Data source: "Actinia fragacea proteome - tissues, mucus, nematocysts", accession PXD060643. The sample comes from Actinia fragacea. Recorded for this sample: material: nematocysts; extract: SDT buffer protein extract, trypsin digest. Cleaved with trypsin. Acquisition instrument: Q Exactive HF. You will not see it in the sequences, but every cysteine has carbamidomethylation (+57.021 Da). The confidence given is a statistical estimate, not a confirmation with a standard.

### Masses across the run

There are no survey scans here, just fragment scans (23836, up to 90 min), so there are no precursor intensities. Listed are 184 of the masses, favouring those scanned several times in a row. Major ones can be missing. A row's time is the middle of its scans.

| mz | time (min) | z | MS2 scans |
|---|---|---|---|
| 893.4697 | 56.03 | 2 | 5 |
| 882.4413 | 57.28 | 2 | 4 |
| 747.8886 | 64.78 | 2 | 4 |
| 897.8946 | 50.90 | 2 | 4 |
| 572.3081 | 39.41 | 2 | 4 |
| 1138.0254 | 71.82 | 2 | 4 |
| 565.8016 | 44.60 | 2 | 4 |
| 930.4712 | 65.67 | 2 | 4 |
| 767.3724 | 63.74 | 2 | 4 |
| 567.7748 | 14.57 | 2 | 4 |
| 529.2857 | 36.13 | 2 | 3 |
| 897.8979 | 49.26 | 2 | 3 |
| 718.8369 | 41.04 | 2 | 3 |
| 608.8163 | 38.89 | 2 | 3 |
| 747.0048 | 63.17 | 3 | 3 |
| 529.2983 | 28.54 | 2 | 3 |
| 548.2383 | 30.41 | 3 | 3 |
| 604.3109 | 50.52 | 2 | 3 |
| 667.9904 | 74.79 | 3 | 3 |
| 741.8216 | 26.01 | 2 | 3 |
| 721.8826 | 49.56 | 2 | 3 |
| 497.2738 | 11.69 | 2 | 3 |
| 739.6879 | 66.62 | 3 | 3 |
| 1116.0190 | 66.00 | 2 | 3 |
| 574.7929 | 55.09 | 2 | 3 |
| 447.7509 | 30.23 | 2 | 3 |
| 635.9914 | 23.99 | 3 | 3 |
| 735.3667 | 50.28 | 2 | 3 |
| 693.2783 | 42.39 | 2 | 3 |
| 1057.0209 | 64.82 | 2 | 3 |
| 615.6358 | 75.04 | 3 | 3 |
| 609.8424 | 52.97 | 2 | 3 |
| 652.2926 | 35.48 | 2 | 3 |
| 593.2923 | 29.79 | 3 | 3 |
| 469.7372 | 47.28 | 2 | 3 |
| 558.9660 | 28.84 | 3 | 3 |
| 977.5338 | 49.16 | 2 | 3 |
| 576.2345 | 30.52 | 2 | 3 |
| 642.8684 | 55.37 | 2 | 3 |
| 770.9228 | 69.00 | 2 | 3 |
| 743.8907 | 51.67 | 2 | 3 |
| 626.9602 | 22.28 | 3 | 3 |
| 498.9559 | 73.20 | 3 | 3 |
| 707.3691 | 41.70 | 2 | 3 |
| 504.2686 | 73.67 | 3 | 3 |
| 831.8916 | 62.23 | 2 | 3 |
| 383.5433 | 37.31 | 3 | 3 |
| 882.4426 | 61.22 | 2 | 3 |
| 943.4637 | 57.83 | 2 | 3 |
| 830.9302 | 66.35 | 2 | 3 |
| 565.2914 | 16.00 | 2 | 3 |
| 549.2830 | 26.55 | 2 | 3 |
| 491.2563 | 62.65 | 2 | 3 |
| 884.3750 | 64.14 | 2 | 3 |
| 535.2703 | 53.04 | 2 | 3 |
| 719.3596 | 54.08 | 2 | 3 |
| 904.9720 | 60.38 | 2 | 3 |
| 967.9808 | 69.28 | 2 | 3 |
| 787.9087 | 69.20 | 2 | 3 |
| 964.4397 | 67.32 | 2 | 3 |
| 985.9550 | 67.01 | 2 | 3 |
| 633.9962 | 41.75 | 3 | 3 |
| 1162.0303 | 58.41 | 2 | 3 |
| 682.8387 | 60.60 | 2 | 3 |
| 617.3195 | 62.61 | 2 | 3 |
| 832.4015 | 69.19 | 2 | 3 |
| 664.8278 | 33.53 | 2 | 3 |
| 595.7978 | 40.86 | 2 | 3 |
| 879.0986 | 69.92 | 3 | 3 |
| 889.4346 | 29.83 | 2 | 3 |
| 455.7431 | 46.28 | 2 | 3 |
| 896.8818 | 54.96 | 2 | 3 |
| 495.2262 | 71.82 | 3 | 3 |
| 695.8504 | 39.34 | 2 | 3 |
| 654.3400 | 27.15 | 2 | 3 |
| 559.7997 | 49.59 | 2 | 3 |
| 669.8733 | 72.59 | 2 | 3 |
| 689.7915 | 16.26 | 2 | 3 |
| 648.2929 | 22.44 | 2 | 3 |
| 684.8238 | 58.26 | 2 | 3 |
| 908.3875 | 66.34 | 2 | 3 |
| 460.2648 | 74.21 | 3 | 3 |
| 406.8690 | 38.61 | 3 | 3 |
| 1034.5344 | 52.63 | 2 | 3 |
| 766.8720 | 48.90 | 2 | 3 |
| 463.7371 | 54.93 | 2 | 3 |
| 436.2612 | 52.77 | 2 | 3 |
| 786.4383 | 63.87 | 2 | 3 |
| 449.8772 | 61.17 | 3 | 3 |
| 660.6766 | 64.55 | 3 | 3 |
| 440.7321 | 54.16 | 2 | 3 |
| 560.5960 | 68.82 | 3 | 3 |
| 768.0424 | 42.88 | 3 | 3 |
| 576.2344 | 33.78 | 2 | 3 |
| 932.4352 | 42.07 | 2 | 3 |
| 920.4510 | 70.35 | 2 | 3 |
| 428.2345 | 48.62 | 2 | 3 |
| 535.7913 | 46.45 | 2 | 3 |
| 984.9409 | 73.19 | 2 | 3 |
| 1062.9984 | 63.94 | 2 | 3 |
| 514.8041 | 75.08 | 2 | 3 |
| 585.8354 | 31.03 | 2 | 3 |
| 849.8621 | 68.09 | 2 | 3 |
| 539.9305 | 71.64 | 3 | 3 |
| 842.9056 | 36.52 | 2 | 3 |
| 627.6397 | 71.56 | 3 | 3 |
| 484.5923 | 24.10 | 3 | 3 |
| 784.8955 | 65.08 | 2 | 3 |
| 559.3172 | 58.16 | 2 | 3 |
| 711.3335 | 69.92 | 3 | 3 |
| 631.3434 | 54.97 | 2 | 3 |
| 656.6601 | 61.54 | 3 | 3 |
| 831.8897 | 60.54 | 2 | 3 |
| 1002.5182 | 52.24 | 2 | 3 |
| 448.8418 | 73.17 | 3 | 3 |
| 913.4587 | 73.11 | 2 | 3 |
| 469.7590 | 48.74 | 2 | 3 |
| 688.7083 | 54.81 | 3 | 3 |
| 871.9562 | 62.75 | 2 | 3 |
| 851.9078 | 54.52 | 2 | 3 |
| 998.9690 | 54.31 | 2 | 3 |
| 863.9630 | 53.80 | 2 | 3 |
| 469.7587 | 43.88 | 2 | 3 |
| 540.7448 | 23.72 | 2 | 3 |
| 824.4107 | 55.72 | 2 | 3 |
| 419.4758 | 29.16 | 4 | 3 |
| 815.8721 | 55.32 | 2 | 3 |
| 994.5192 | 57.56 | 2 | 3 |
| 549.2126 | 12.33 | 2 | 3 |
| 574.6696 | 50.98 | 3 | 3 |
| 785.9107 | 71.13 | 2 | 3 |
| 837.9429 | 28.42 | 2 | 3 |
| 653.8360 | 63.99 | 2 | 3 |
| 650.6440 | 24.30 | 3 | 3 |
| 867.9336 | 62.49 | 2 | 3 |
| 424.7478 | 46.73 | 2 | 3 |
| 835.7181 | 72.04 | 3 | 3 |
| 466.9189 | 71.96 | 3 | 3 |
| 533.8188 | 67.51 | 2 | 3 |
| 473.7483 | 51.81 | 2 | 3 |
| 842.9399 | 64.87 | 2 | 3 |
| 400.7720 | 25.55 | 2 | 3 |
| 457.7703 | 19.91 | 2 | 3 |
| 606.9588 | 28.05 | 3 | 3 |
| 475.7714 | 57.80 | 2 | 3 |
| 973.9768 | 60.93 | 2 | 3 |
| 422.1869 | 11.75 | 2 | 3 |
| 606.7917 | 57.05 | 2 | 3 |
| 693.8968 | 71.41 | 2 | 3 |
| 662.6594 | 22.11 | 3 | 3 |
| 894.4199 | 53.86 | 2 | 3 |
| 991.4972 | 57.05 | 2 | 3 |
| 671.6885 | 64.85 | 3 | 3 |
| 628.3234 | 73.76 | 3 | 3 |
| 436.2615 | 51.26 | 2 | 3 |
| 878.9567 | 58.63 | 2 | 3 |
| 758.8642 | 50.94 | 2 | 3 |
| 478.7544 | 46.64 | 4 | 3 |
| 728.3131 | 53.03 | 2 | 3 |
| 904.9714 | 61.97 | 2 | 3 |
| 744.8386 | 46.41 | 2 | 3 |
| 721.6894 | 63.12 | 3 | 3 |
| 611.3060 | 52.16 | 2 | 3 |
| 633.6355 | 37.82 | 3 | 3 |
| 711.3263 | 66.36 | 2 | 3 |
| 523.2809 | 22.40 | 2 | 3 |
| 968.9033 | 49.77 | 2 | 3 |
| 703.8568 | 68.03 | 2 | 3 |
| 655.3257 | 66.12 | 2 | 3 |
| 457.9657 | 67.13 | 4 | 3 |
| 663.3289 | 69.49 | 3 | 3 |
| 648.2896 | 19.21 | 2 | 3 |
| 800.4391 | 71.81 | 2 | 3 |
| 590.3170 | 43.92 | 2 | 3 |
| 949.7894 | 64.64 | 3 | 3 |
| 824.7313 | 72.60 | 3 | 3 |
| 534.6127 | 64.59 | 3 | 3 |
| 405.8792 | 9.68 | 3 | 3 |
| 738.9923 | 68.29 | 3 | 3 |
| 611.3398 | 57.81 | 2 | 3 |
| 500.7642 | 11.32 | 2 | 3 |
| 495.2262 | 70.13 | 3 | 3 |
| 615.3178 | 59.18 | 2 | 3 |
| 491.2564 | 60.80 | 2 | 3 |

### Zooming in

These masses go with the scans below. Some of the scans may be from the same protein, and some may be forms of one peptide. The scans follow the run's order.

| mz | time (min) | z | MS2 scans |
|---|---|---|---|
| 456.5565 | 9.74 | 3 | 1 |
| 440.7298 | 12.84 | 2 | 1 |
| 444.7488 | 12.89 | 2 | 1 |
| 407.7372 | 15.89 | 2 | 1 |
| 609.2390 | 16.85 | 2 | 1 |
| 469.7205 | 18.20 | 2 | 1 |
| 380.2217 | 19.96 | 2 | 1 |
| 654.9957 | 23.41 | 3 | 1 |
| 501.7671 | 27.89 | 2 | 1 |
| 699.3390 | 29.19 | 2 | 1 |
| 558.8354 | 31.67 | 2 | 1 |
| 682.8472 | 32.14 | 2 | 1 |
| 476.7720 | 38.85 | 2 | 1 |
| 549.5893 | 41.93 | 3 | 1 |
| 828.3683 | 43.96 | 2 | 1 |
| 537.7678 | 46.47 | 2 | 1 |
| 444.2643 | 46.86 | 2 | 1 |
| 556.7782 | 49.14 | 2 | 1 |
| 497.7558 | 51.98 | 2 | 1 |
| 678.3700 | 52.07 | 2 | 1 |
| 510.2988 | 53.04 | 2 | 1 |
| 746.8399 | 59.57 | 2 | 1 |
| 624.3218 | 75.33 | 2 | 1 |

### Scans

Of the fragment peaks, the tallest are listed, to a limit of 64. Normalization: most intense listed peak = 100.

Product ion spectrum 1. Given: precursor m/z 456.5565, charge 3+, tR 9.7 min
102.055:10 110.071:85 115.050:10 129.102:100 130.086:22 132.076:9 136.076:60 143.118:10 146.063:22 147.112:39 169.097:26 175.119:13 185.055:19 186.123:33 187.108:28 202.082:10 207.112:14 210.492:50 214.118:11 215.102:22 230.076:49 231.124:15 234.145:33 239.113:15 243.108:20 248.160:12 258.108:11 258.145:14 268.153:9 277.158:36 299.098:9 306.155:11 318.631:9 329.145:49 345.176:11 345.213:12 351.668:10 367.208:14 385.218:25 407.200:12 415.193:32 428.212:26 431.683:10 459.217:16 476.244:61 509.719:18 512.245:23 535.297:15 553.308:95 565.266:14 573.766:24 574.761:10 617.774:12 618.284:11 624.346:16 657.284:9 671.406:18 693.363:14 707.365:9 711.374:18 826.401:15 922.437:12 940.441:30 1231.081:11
Explained peaks: y1 147.112, y2 248.160, y3 385.218, y5 553.308, y5++ 277.158, y6 624.346, y7 711.374, y8 826.401, y9 940.441, b2 215.102, b3 329.145, b4 428.212, b6 657.284, y1-H2O 129.102, y1-NH3 130.086, y3-H2O 367.208, y5-H2O 535.297, y5-H2O++ 268.153, y7-H2O 693.363, y9-H2O 922.437, a2 187.108, internal PAH 306.155, internal PAHT 407.200, immonium H 110.071
Best hit: VDNVNDSAPAHTK
Reliability: 99%
Probable co-eluting peptide: REEPPSPTKPTK (3+, m/z 456.25): y3 345.213, b3 415.193, b4 512.245, y6 671.406

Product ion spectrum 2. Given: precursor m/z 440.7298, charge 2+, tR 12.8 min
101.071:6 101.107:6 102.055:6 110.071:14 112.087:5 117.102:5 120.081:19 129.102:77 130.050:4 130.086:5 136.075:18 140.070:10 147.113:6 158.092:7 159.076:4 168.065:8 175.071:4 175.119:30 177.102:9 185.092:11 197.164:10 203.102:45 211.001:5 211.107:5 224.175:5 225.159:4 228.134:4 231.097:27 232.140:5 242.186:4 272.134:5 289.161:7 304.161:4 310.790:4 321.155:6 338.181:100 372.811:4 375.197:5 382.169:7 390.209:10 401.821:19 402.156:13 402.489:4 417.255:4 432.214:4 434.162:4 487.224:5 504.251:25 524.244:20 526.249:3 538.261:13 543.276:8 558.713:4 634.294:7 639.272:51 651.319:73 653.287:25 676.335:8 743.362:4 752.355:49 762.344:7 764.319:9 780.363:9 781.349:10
Explained peaks: y1 175.119, y2 338.181, y4 524.244, y5 639.272, y6 752.355, b2 242.186, b5 543.276, y1-NH3 158.092, y2-NH3 321.155, b2-H2O 224.175, b2-NH3 225.159, b5-NH3 526.249, a1 101.107, p-NH3++ 432.214, immonium R-NH3 112.087, immonium Y 136.075
Best hit: KLDADYR
Reliability: 99%
Probable co-eluting peptide: VQDYAER (2+, m/z 440.71): b2 228.134, y2 304.161, y3 375.197, y4 538.261, y5 653.287, y6 781.349

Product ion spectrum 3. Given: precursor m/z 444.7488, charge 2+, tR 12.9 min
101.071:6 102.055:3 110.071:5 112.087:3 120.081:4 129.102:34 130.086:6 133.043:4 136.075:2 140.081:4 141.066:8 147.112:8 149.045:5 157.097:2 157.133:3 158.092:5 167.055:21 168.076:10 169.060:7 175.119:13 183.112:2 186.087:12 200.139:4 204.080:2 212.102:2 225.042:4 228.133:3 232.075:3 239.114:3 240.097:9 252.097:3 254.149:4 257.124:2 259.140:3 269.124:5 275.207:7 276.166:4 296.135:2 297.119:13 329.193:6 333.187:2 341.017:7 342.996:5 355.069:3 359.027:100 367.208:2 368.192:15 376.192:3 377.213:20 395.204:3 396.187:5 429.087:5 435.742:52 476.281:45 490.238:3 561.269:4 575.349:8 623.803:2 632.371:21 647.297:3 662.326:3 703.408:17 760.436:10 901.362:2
Explained peaks: y1 175.119, y2 276.166, y3 377.213, y4 476.281, y5 575.349, y6 632.371, y7 703.408, y8 760.436, b2 186.087, b3 257.124, y2-NH3 259.140, b2-H2O 168.076, b2-NH3 169.060, b3-H2O 239.114, b3-NH3 240.097, b4-H2O 296.135, b4-NH3 297.119, b5-H2O 395.204, b5-NH3 396.187, a1 101.071, a2 158.092, p-H2O++ 435.742, internal GV-CO 129.102, internal GV 157.097, internal AGV 228.133, immonium R-NH3 112.087
Best hit: QGAGVVTTR
Reliability: 99%

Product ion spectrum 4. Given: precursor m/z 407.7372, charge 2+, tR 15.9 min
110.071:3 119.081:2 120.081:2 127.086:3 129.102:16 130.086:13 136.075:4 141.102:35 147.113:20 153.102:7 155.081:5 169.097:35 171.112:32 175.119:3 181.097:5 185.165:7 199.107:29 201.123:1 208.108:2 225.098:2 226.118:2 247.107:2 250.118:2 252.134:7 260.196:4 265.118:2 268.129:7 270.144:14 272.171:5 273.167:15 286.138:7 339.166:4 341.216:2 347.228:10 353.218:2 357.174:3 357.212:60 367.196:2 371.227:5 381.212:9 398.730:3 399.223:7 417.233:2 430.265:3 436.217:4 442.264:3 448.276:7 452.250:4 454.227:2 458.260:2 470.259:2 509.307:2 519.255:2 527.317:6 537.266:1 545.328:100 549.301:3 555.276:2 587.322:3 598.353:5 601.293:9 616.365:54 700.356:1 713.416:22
Explained peaks: y1 147.113, y2 260.196, y3 347.228, y4 448.276, y5 545.328, y5++ 273.167, y6 616.365, y7 713.416, y7++ 357.212, b2 199.107, b3 270.144, b4 367.196, b6 555.276, y1-H2O 129.102, y1-NH3 130.086, y4-H2O 430.265, y5-H2O 527.317, y6-H2O 598.353, b2-H2O 181.097, b3-H2O 252.134, b6-H2O 537.266, a2 171.112, p-H2O++ 398.730, p-NH3++ 399.223, internal PA-CO 141.102, internal PA 169.097, internal SI 201.123, internal PTS-H2O 268.129, internal PTS 286.138, internal APTS 357.174, internal PAPTS 454.227
Best hit: TPAPTSIK
Reliability: 99%

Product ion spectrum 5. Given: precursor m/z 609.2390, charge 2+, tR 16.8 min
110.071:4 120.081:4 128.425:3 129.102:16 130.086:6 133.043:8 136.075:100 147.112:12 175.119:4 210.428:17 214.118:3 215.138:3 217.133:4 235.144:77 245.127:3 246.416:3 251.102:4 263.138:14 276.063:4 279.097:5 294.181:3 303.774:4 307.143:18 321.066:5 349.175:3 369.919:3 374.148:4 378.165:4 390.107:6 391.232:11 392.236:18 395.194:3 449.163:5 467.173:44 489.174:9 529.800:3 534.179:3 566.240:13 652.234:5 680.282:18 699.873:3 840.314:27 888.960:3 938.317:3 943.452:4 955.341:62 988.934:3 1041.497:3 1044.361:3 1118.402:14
Explained peaks: y1 147.112, y2 307.143, y3 467.173, y4 566.240, y5 680.282, y6 840.314, y7 955.341, y8 1118.402, b2 263.138, b3 378.165, b5 652.234, y1-H2O 129.102, y1-NH3 130.086, y3-H2O 449.163, y7-NH3 938.317, b2-H2O 245.127, a2 235.144, internal NV 214.118, internal YD-CO 251.102, internal DC 276.063, internal YD 279.097, internal CC 321.066, internal CNV 374.148, internal DCN 390.107, internal DCNV 489.174, internal CNVC 534.179, immonium C(cam) 133.043, immonium Y 136.075
Best hit: VYDCNVCCK
Reliability: 99%

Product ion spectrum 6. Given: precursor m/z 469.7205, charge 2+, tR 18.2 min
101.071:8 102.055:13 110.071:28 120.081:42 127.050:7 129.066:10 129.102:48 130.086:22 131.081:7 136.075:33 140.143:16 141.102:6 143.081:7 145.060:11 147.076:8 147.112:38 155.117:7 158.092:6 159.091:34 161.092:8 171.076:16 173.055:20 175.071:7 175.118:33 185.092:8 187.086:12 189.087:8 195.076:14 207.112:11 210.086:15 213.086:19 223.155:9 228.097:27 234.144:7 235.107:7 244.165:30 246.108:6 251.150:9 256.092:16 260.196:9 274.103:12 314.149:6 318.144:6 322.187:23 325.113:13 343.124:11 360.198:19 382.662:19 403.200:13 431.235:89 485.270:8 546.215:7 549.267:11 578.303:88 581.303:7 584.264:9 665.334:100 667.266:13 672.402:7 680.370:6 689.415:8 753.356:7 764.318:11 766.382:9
Explained peaks: y1 175.118, y3 360.198, y4 431.235, y5 578.303, y6 665.334, y7 766.382, b2 173.055, b3 274.103, b8 764.318, y1-NH3 158.092, y8-H2O++ 403.200, b3-H2O 256.092, b4-H2O 343.124, a2 145.060, a3 246.108, internal TS-CO 161.092, internal TS-H2O 171.076, internal TS 189.087, internal SF-CO 207.112, internal SF 235.107, immonium F 120.081
Best hit: DGTSFANAR
Reliability: 99%

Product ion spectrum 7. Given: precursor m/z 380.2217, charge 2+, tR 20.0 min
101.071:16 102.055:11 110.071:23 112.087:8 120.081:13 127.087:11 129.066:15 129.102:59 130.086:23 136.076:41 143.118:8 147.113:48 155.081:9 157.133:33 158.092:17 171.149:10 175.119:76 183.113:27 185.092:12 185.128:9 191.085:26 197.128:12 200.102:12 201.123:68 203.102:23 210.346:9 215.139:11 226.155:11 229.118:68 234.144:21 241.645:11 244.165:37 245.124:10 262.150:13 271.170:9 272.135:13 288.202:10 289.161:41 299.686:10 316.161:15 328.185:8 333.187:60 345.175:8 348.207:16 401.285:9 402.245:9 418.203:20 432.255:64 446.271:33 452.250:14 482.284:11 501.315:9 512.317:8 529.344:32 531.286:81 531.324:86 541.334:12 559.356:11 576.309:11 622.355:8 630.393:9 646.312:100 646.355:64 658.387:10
Explained peaks: y1 175.119, y2 262.150, y3 333.187, y4 432.255, y5 531.324, y6 646.355, b2 229.118, b3 328.185, y1-NH3 158.092, y2-NH3 245.124, y3-NH3 316.161, a2 201.123, immonium R-NH3 112.087
Best hit: IDVVASR
Reliability: 99%

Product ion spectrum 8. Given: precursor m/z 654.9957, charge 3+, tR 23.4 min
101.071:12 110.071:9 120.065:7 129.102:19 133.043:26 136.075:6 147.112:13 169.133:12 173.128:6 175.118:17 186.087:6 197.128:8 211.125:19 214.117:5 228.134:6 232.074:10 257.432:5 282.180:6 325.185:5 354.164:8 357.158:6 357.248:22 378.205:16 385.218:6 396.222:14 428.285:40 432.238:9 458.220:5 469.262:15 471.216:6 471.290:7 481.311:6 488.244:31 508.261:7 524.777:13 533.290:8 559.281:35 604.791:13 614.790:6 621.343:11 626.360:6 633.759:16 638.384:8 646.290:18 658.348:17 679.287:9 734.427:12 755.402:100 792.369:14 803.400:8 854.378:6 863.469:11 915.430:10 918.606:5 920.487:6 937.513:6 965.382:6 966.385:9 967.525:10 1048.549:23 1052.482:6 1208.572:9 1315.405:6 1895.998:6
Explained peaks: -
Best hit: none found

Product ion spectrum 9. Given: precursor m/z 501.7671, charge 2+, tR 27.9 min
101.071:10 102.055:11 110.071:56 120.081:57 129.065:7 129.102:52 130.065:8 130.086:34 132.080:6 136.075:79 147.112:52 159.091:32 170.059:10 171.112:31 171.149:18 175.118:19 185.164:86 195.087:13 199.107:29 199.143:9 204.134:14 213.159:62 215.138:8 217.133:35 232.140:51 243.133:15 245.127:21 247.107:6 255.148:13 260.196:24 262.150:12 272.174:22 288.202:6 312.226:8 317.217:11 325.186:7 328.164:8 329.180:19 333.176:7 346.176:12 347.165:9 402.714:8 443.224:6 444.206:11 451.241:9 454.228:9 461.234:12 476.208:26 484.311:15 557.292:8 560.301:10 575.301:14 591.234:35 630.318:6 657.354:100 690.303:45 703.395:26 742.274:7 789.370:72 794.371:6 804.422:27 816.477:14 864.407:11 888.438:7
Explained peaks: y1 147.112, y2 204.134, y3 333.176, y4 461.234, y5 560.301, y6 657.354, y6++ 329.180, y7 804.422, y7++ 402.714, y8++ 451.241, b2 199.107, b3 346.176, b4 443.224, y1-H2O 129.102, y1-NH3 130.086, y4-NH3 444.206, b3-H2O 328.164, a2 171.112, internal PVQ 325.186, internal PVQE 454.228, immonium Q 101.071, immonium E 102.055, immonium F 120.081
Best hit: TPFPVQEGK
Reliability: 99%

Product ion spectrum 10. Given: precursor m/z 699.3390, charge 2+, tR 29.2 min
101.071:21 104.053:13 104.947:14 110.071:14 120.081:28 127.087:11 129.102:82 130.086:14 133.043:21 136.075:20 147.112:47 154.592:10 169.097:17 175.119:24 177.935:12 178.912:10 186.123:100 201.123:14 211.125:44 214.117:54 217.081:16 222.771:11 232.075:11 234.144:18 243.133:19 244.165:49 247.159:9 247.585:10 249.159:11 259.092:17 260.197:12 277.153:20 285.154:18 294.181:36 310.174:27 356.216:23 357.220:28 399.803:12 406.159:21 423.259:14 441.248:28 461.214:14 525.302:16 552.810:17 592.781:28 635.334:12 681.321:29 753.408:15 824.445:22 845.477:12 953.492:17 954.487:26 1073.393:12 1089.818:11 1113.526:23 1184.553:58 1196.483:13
Explained peaks: y1 147.112, y2 234.144, y4 525.302, y6 753.408, y7 824.445, y8 953.492, y9 1113.526, y10 1184.553, y10++ 592.781, b2 214.117, b3 285.154, y1-H2O 129.102, y1-NH3 130.086, a2 186.123, immonium C(cam) 133.043, immonium Y 136.075
Best hit: NVACEAIDKYSK
Reliability: 99%

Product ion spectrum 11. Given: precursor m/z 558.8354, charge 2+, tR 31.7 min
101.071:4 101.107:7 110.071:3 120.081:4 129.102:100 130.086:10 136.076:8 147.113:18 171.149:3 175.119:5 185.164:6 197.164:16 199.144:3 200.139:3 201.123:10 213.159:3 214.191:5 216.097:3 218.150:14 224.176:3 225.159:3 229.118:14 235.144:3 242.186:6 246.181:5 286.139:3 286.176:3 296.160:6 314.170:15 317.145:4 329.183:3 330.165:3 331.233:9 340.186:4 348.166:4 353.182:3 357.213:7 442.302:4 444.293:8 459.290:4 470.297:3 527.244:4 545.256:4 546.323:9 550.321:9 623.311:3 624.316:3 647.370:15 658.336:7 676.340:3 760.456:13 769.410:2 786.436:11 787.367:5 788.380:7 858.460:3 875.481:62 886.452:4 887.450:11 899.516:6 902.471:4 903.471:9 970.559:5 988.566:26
Explained peaks: y1 147.113, y2 218.150, y3 331.233, y4 459.290, y5 546.323, y6 647.370, y7 760.456, y8 875.481, y9 988.566, b2 242.186, b3 357.213, b4 470.297, b5++ 286.176, b7 786.436, b8 899.516, b9 970.559, y1-H2O 129.102, y1-NH3 130.086, y2-H2O 200.139, y2-NH3 201.123, y8-NH3 858.460, b2-H2O 224.176, b2-NH3 225.159, b3-NH3 340.186, b7-NH3 769.410, a1 101.107, a2 214.191, a4 442.302, p-NH3++ 550.321, internal SQ 216.097, internal ID 229.118, internal TSQ 317.145, internal SQL 329.183, internal DLT 330.165, immonium Q 101.071
Best hit: KIDLTSQLAK
Reliability: 99%

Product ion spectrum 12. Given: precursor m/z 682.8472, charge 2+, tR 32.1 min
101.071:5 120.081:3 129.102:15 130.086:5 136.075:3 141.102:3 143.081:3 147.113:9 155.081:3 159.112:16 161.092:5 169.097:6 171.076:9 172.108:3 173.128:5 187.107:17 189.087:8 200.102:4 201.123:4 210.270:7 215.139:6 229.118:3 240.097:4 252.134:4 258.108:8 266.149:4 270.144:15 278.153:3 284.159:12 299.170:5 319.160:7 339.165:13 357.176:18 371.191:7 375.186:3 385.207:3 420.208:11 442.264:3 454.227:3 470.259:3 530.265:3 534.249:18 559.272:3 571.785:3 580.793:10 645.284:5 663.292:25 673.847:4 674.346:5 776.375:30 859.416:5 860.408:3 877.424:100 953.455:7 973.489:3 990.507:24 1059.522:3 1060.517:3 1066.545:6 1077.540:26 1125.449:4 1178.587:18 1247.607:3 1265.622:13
Explained peaks: y1 147.113, y3 319.160, y4 420.208, y5 534.249, y6 663.292, y7 776.375, y8 877.424, y9 990.507, y10 1077.540, y11 1178.587, y12 1265.622, b2 187.107, b4 375.186, y1-H2O 129.102, y1-NH3 130.086, y6-H2O 645.284, y8-H2O 859.416, y9-NH3 973.489, y10-H2O 1059.522, y10-NH3 1060.517, y10-H2O++ 530.265, y11-H2O++ 580.793, y12-H2O 1247.607, b2-H2O 169.097, b3-H2O 270.144, b4-H2O 357.176, b5-H2O 470.259, a2 159.112, p-H2O++ 673.847, internal ST-CO 161.092, internal ST-H2O 171.076, internal SI-CO 173.128, internal ST 189.087, internal SI 201.123, internal IT 215.139, p-H2O++ isotope 674.346
Best hit: VSTSITLENTGDK
Reliability: 99%

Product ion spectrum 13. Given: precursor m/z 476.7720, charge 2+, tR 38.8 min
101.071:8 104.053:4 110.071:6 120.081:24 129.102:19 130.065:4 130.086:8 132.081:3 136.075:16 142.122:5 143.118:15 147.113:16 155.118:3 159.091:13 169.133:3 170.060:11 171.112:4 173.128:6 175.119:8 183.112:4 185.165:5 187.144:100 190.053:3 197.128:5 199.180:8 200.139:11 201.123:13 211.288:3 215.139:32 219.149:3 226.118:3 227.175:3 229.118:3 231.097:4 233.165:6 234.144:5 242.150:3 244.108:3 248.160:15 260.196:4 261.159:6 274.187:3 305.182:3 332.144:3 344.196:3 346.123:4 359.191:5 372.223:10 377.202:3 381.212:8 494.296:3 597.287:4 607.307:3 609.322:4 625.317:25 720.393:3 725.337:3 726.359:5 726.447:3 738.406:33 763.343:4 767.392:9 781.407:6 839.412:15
Explained peaks: y1 147.113, y2 248.160, y3 377.202, y5 625.317, y6 738.406, b2 215.139, y1-H2O 129.102, y1-NH3 130.086, y3-H2O 359.191, y5-H2O 607.307, y6-H2O 720.393, b2-H2O 197.128, a2 187.144, internal LI-CO 199.180, internal LI 227.175, internal TE 231.097, internal IF-CO 233.165, internal IF 261.159, internal TET 332.144, immonium F 120.081
Best hit: TLIFTETK
Reliability: 98%

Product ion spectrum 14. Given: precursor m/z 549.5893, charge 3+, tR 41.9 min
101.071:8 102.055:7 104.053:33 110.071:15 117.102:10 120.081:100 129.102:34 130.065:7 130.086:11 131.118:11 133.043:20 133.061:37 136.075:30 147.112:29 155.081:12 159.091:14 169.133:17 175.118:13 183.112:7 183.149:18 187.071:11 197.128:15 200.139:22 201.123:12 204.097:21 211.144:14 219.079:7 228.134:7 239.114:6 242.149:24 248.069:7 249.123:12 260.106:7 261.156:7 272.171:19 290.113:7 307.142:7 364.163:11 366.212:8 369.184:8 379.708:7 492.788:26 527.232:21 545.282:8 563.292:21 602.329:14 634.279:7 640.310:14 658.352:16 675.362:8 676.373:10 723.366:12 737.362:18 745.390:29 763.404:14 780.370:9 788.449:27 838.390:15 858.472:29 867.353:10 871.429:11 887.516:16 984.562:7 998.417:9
Explained peaks: y1 147.112, y2 307.142, y3 364.163, y5 640.310, y6 737.362, y6++ 369.184, b5 634.279, y1-H2O 129.102, y1-NH3 130.086, y2-NH3 290.113, a2 249.123, immonium E 102.055, immonium F 120.081, immonium C(cam) 133.043, immonium Y 136.075
Best hit: FENKDEFPLYGCK
Reliability: 99%

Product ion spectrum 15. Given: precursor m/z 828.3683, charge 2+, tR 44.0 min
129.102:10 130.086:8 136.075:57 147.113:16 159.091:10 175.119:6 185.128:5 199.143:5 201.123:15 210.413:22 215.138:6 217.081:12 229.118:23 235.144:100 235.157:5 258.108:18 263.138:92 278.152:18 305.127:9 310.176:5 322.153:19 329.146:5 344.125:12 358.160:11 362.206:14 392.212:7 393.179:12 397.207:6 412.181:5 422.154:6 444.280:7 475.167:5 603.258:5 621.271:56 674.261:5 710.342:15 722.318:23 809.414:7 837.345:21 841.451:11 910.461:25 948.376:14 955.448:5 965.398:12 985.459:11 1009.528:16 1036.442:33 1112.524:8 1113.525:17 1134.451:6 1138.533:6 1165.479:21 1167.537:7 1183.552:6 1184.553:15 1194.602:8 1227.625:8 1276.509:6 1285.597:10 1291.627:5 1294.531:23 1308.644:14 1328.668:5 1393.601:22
Explained peaks: y1 147.113, y2 278.152, y3 393.179, y5 621.271, y6 722.318, y7 837.345, y8 965.398, y9 1036.442, y10 1165.479, y11 1294.531, y12 1393.601, b2 263.138, b3 362.206, y1-H2O 129.102, y1-NH3 130.086, y5-H2O 603.258, y8-NH3 948.376, y11-H2O 1276.509, a2 235.144, internal VV 199.143, internal VE-CO 201.123, internal DT 217.081, internal VE 229.118, internal EAQ 329.146, internal PMD 344.125, internal VEE 358.160, internal PMDM 475.167, immonium Y 136.075
Best hit: YVVEEAQDTPMDMK
Reliability: 99%

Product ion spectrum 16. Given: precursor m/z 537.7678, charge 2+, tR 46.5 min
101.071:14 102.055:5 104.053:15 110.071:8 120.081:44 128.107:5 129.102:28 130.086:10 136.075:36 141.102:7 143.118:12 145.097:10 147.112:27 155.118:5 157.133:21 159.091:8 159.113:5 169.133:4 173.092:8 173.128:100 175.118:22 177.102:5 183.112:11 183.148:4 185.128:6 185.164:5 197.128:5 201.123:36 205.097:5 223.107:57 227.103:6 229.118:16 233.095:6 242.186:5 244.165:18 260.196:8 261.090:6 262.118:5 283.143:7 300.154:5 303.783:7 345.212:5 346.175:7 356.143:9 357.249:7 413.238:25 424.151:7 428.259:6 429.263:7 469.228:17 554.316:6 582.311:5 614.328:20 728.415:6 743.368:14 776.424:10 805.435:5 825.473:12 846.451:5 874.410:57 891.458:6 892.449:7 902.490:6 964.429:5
Explained peaks: y1 175.118, y4 614.328, y5 743.368, y6 874.410, b2 201.123, b2-H2O 183.112, a2 173.128, internal MEY 424.151, immonium E 102.055, immonium M 104.053, immonium Y 136.075
Best hit: TVMEYYLR
Reliability: 98%

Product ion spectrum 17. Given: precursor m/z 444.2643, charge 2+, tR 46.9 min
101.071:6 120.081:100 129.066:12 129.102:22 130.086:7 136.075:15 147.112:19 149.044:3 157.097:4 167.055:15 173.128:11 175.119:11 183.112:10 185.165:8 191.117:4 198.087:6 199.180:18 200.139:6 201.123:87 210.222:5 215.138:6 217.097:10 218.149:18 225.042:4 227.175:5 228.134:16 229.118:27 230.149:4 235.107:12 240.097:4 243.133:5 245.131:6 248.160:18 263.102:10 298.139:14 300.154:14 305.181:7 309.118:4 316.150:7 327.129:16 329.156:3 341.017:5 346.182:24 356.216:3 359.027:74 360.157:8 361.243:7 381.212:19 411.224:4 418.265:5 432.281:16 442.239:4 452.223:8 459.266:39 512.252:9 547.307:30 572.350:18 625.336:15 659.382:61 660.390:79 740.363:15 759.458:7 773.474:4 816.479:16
Explained peaks: y1 147.112, y2 248.160, y3 361.243, y4 432.281, y5 547.307, y6 660.390, y7 759.458, y8 816.479, b2 129.066, b3 228.134, y1-H2O 129.102, y1-NH3 130.086, y2-H2O 230.149, a2 101.071, a3 200.139, internal LDA 300.154
Best hit: AGVLDALTK
Reliability: 99%
Probable co-eluting peptide: DLSLLGNR (2+, m/z 444.25): y1 175.119, b2 229.118, b3 316.150, y3 346.182, y4 459.266, y5 572.350, y6 659.382

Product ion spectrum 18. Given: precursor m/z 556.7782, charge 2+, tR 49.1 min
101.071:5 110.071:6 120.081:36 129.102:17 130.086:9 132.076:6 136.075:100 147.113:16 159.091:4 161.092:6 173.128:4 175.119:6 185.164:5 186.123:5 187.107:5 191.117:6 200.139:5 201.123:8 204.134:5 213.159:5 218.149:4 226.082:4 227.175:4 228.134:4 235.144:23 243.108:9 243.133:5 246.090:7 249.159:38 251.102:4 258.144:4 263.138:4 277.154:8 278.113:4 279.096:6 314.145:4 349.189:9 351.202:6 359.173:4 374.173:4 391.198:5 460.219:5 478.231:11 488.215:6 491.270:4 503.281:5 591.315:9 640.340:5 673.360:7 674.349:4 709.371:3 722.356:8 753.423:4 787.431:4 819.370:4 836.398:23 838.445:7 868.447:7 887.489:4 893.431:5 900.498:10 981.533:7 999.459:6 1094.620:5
Explained peaks: y1 147.113, y2 218.149, y3 349.189, y4 478.231, y5 591.315, y6 722.356, y7 836.398, y8 999.459, b2 277.154, b3 391.198, y1-H2O 129.102, y1-NH3 130.086, y2-H2O 200.139, y2-NH3 201.123, y4-H2O 460.219, y7-NH3 819.370, b3-NH3 374.173, a2 249.159, internal IE 243.133, internal NM 246.090, internal YN 278.113, internal NMI 359.173, internal NMIE 488.215, immonium Y 136.075
Best hit: LYNMIEMAK
Reliability: 99%

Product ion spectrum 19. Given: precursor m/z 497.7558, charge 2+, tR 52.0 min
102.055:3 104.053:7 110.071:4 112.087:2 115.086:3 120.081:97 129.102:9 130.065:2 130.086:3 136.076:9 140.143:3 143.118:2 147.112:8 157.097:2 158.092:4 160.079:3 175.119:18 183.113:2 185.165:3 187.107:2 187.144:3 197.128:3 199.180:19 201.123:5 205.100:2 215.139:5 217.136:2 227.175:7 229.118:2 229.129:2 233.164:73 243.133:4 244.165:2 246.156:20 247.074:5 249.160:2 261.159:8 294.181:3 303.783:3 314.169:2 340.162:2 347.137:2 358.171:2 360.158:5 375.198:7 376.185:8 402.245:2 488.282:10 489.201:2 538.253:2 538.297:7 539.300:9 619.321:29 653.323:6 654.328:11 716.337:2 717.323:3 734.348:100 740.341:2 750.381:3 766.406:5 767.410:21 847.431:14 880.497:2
Explained peaks: y1 175.119, y2 246.156, y3 375.198, y4 488.282, y5 619.321, y6 734.348, y7 847.431, b2 261.159, b3 376.185, y1-NH3 158.092, y2-NH3 229.129, y6-H2O 716.337, y6-NH3 717.323, b3-H2O 358.171, a2 233.164, internal ID-CO 201.123, internal LE-CO 215.139, internal ID 229.118, internal LE 243.133, internal DM 247.074, internal LEA 314.169, internal IDM 360.158, internal DMLE 489.201, immonium E 102.055, immonium M 104.053, immonium R-NH3 112.087, immonium F 120.081
Best hit: FIDMLEAR
Reliability: 99%

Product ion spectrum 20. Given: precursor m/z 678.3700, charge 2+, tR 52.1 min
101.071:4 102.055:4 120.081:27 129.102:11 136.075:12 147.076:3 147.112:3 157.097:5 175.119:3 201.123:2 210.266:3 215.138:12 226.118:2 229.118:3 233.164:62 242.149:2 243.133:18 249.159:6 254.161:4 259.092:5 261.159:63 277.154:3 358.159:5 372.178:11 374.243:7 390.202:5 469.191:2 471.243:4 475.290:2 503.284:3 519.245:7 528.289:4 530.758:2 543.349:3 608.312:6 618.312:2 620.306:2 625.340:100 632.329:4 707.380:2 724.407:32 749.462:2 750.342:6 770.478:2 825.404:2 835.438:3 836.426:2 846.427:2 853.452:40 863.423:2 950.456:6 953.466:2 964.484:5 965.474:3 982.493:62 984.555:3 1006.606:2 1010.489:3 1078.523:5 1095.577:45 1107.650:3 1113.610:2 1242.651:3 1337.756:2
Explained peaks: y1 147.076, y4 528.289, y5 625.340, y6 724.407, y7 853.452, y8 982.493, y9 1095.577, y10 1242.651, b2 261.159, b3 374.243, b4 503.284, b5 632.329, b8 984.555, y5-NH3 608.312, y6-NH3 707.380, y7-H2O 835.438, y7-NH3 836.426, y8-H2O 964.484, y8-NH3 965.474, a2 233.164, a4 475.290, internal EV-CO 201.123, internal IE-CO 215.138, internal PQ 226.118, internal EV 229.118, internal IE 243.133, internal PR 254.161, internal EE 259.092, internal EEV 358.159, internal IEE 372.178, internal FIE 390.202, internal IEEV 471.243, internal FIEE 519.245, immonium Q 101.071, immonium E 102.055, immonium F 120.081
Best hit: LFIEEVPRPQQ
Reliability: 99%

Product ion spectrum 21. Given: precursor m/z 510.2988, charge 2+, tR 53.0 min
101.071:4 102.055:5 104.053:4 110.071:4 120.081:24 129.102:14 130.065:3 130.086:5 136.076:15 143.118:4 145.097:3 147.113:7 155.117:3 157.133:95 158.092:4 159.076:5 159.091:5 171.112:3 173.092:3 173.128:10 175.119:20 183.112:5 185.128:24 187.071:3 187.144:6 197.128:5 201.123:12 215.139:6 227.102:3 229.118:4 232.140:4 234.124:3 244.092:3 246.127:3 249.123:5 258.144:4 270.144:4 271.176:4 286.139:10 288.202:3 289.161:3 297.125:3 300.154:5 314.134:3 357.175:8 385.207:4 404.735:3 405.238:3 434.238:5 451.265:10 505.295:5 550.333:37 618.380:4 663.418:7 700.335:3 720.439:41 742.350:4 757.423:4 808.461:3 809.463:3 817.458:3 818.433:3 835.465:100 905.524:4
Explained peaks: y1 175.119, y2 288.202, y3 451.265, y4 550.333, y5 663.418, y6 720.439, y7 835.465, b2 185.128, b3 300.154, b4 357.175, y1-NH3 158.092, y2-NH3 271.176, y3-NH3 434.238, y7-H2O 817.458, y7-NH3 818.433, a2 157.133, internal GI-CO 143.118, internal GI 171.112, internal ID-CO 201.123, internal ID 229.118, internal IDG 286.139, internal DGIV 385.207, immonium Y 136.076
Best hit: AIDGIVYLR
Reliability: 99%

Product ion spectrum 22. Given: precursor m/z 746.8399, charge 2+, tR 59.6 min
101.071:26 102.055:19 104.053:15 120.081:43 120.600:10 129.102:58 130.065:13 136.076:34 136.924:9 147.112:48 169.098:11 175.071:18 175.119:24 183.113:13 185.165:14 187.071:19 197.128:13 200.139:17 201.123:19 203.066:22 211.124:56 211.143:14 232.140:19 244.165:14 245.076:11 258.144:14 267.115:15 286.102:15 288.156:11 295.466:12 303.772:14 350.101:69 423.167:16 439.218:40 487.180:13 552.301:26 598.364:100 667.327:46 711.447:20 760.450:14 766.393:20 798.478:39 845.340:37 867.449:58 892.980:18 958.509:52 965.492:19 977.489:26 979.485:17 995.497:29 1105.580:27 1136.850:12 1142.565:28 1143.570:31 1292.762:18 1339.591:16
Explained peaks: -
Best hit: unknown

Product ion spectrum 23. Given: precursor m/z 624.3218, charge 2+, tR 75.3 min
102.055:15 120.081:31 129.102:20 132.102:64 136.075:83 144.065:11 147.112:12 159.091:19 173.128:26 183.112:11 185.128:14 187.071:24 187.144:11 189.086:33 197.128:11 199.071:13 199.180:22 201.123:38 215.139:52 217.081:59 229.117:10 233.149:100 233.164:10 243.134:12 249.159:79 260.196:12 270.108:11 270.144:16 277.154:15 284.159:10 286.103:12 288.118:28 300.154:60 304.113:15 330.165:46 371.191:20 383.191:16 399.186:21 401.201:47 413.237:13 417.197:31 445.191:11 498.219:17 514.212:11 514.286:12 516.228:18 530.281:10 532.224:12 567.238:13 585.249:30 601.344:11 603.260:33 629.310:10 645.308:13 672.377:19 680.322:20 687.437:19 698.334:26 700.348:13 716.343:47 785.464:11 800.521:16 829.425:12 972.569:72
Explained peaks: y1 132.102, y2 233.149, b2 201.123, b4 417.197, b5 530.281, b6 645.308, b7 716.343, b8 829.425, y2-H2O 215.139, y3-H2O 330.165, y4-H2O 401.201, y5-H2O 514.286, y7-H2O 700.348, b2-H2O 183.112, b3-H2O 270.144, b4-H2O 399.186, b7-H2O 698.334, a2 173.128, internal ADT-H2O 270.108, internal SSE-H2O 286.103, internal ADT 288.118, internal IDA 300.154, internal SSE 304.113, internal DAIA 371.191, internal IDAI 413.237, internal SEID 445.191, immonium E 102.055
Best hit: LSSEIDAIADTL
Reliability: 99%

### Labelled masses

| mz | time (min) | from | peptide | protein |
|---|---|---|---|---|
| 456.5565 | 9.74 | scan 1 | VDNVNDSAPAHTK | mRNA (guanine-N(7))-methyltransferase (A0A6P8HIP5) |
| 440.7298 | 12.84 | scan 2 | KLDADYR | Dolichyl-diphosphooligosaccharide--protein glycosyltransferase subunit 1 (A0A6P8HEY9) |
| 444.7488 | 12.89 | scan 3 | QGAGVVTTR | Uncharacterized protein LOC116288363 (A0A6P8H3P5) |
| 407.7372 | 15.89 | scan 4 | TPAPTSIK | Dolichyl-diphosphooligosaccharide--protein glycosyltransferase subunit 1 (A0A6P8HEY9) |
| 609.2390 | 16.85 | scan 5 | VYDCNVCCK | Collagen triple helix repeat-containing protein 1-like (A0A6P8H5V9) |
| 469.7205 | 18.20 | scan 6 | DGTSFANAR | Dolichyl-diphosphooligosaccharide--protein glycosyltransferase subunit 1 (A0A6P8HEY9) |
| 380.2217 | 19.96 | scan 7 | IDVVASR | Fasciclin-2-like isoform X1 (A0A6P8ILU3) |
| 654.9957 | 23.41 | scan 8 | unlabelled | - |
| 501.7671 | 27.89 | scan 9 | TPFPVQEGK | Dolichyl-diphosphooligosaccharide--protein glycosyltransferase subunit 1 (A0A6P8HEY9) |
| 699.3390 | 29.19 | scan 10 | NVACEAIDKYSK | Peptidase M20 domain-containing protein 2 (A0A6P8IWG2) |
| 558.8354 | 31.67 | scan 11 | KIDLTSQLAK | Dolichyl-diphosphooligosaccharide--protein glycosyltransferase subunit 1 (A0A6P8HEY9) |
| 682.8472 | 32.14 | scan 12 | VSTSITLENTGDK | Dolichyl-diphosphooligosaccharide--protein glycosyltransferase subunit 1 (A0A6P8HEY9) |
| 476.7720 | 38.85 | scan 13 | TLIFTETK | RNA helicase (A0A6P8H4Y0) |
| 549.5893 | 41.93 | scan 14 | FENKDEFPLYGCK | mRNA (guanine-N(7))-methyltransferase (A0A6P8HIP5) |
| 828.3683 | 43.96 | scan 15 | YVVEEAQDTPMDMK | NADH-ubiquinone oxidoreductase subunit 8-like (A0A6P8HC32) |
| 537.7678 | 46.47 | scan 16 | TVMEYYLR | Peptidase M20 domain-containing protein 2 (A0A6P8IWG2) |
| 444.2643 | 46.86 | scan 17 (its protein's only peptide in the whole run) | AGVLDALTK | c-Myc-binding protein-like (A0A6P8IUT4) (rests on one peptide) |
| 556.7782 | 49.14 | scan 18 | LYNMIEMAK | RNA helicase (A0A6P8H4Y0) |
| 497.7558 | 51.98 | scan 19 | FIDMLEAR | RNA helicase (A0A6P8H4Y0) |
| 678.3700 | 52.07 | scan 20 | LFIEEVPRPQQ | Collagen triple helix repeat-containing protein 1-like (A0A6P8H5V9) |
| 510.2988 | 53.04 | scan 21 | AIDGIVYLR | Collagen triple helix repeat-containing protein 1-like (A0A6P8H5V9) |
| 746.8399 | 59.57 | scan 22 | unlabelled | - |
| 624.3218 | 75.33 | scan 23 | LSSEIDAIADTL | Dolichyl-diphosphooligosaccharide--protein glycosyltransferase subunit 1 (A0A6P8HEY9) |

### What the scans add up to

- Scans 1 and 14: 2 peptides of mRNA (guanine-N(7))-methyltransferase (LOC116289651, A0A6P8HIP5, Actinia tenebrosa). These scans cover residues 278-290 and 424-436 of its 548 residues.
- Scans 2, 4, 6, 9, 11, 12 and 23: 7 peptides of Dolichyl-diphosphooligosaccharide--protein glycosyltransferase subunit 1 (LOC116290634, A0A6P8HEY9, Actinia tenebrosa). These scans cover residues 38-60, 267-274, 381-389, 504-512, 514-520 and 592-603 of its 603 residues.
- Scans 5, 20 and 21: 3 peptides of Collagen triple helix repeat-containing protein 1-like (LOC116288193, A0A6P8H5V9, Actinia tenebrosa). These scans cover residues 164-172, 188-196 and 249-259 of its 259 residues.
- Scans 10 and 16: 2 peptides of Peptidase M20 domain-containing protein 2 (LOC116304721, A0A6P8IWG2, Actinia tenebrosa). These scans cover residues 9-20 and 238-245 of its 395 residues.
- Scans 13, 18 and 19: 3 peptides of RNA helicase (LOC116288721, A0A6P8H4Y0, Actinia tenebrosa). These scans cover residues 276-283, 392-399 and 519-527 of its 708 residues.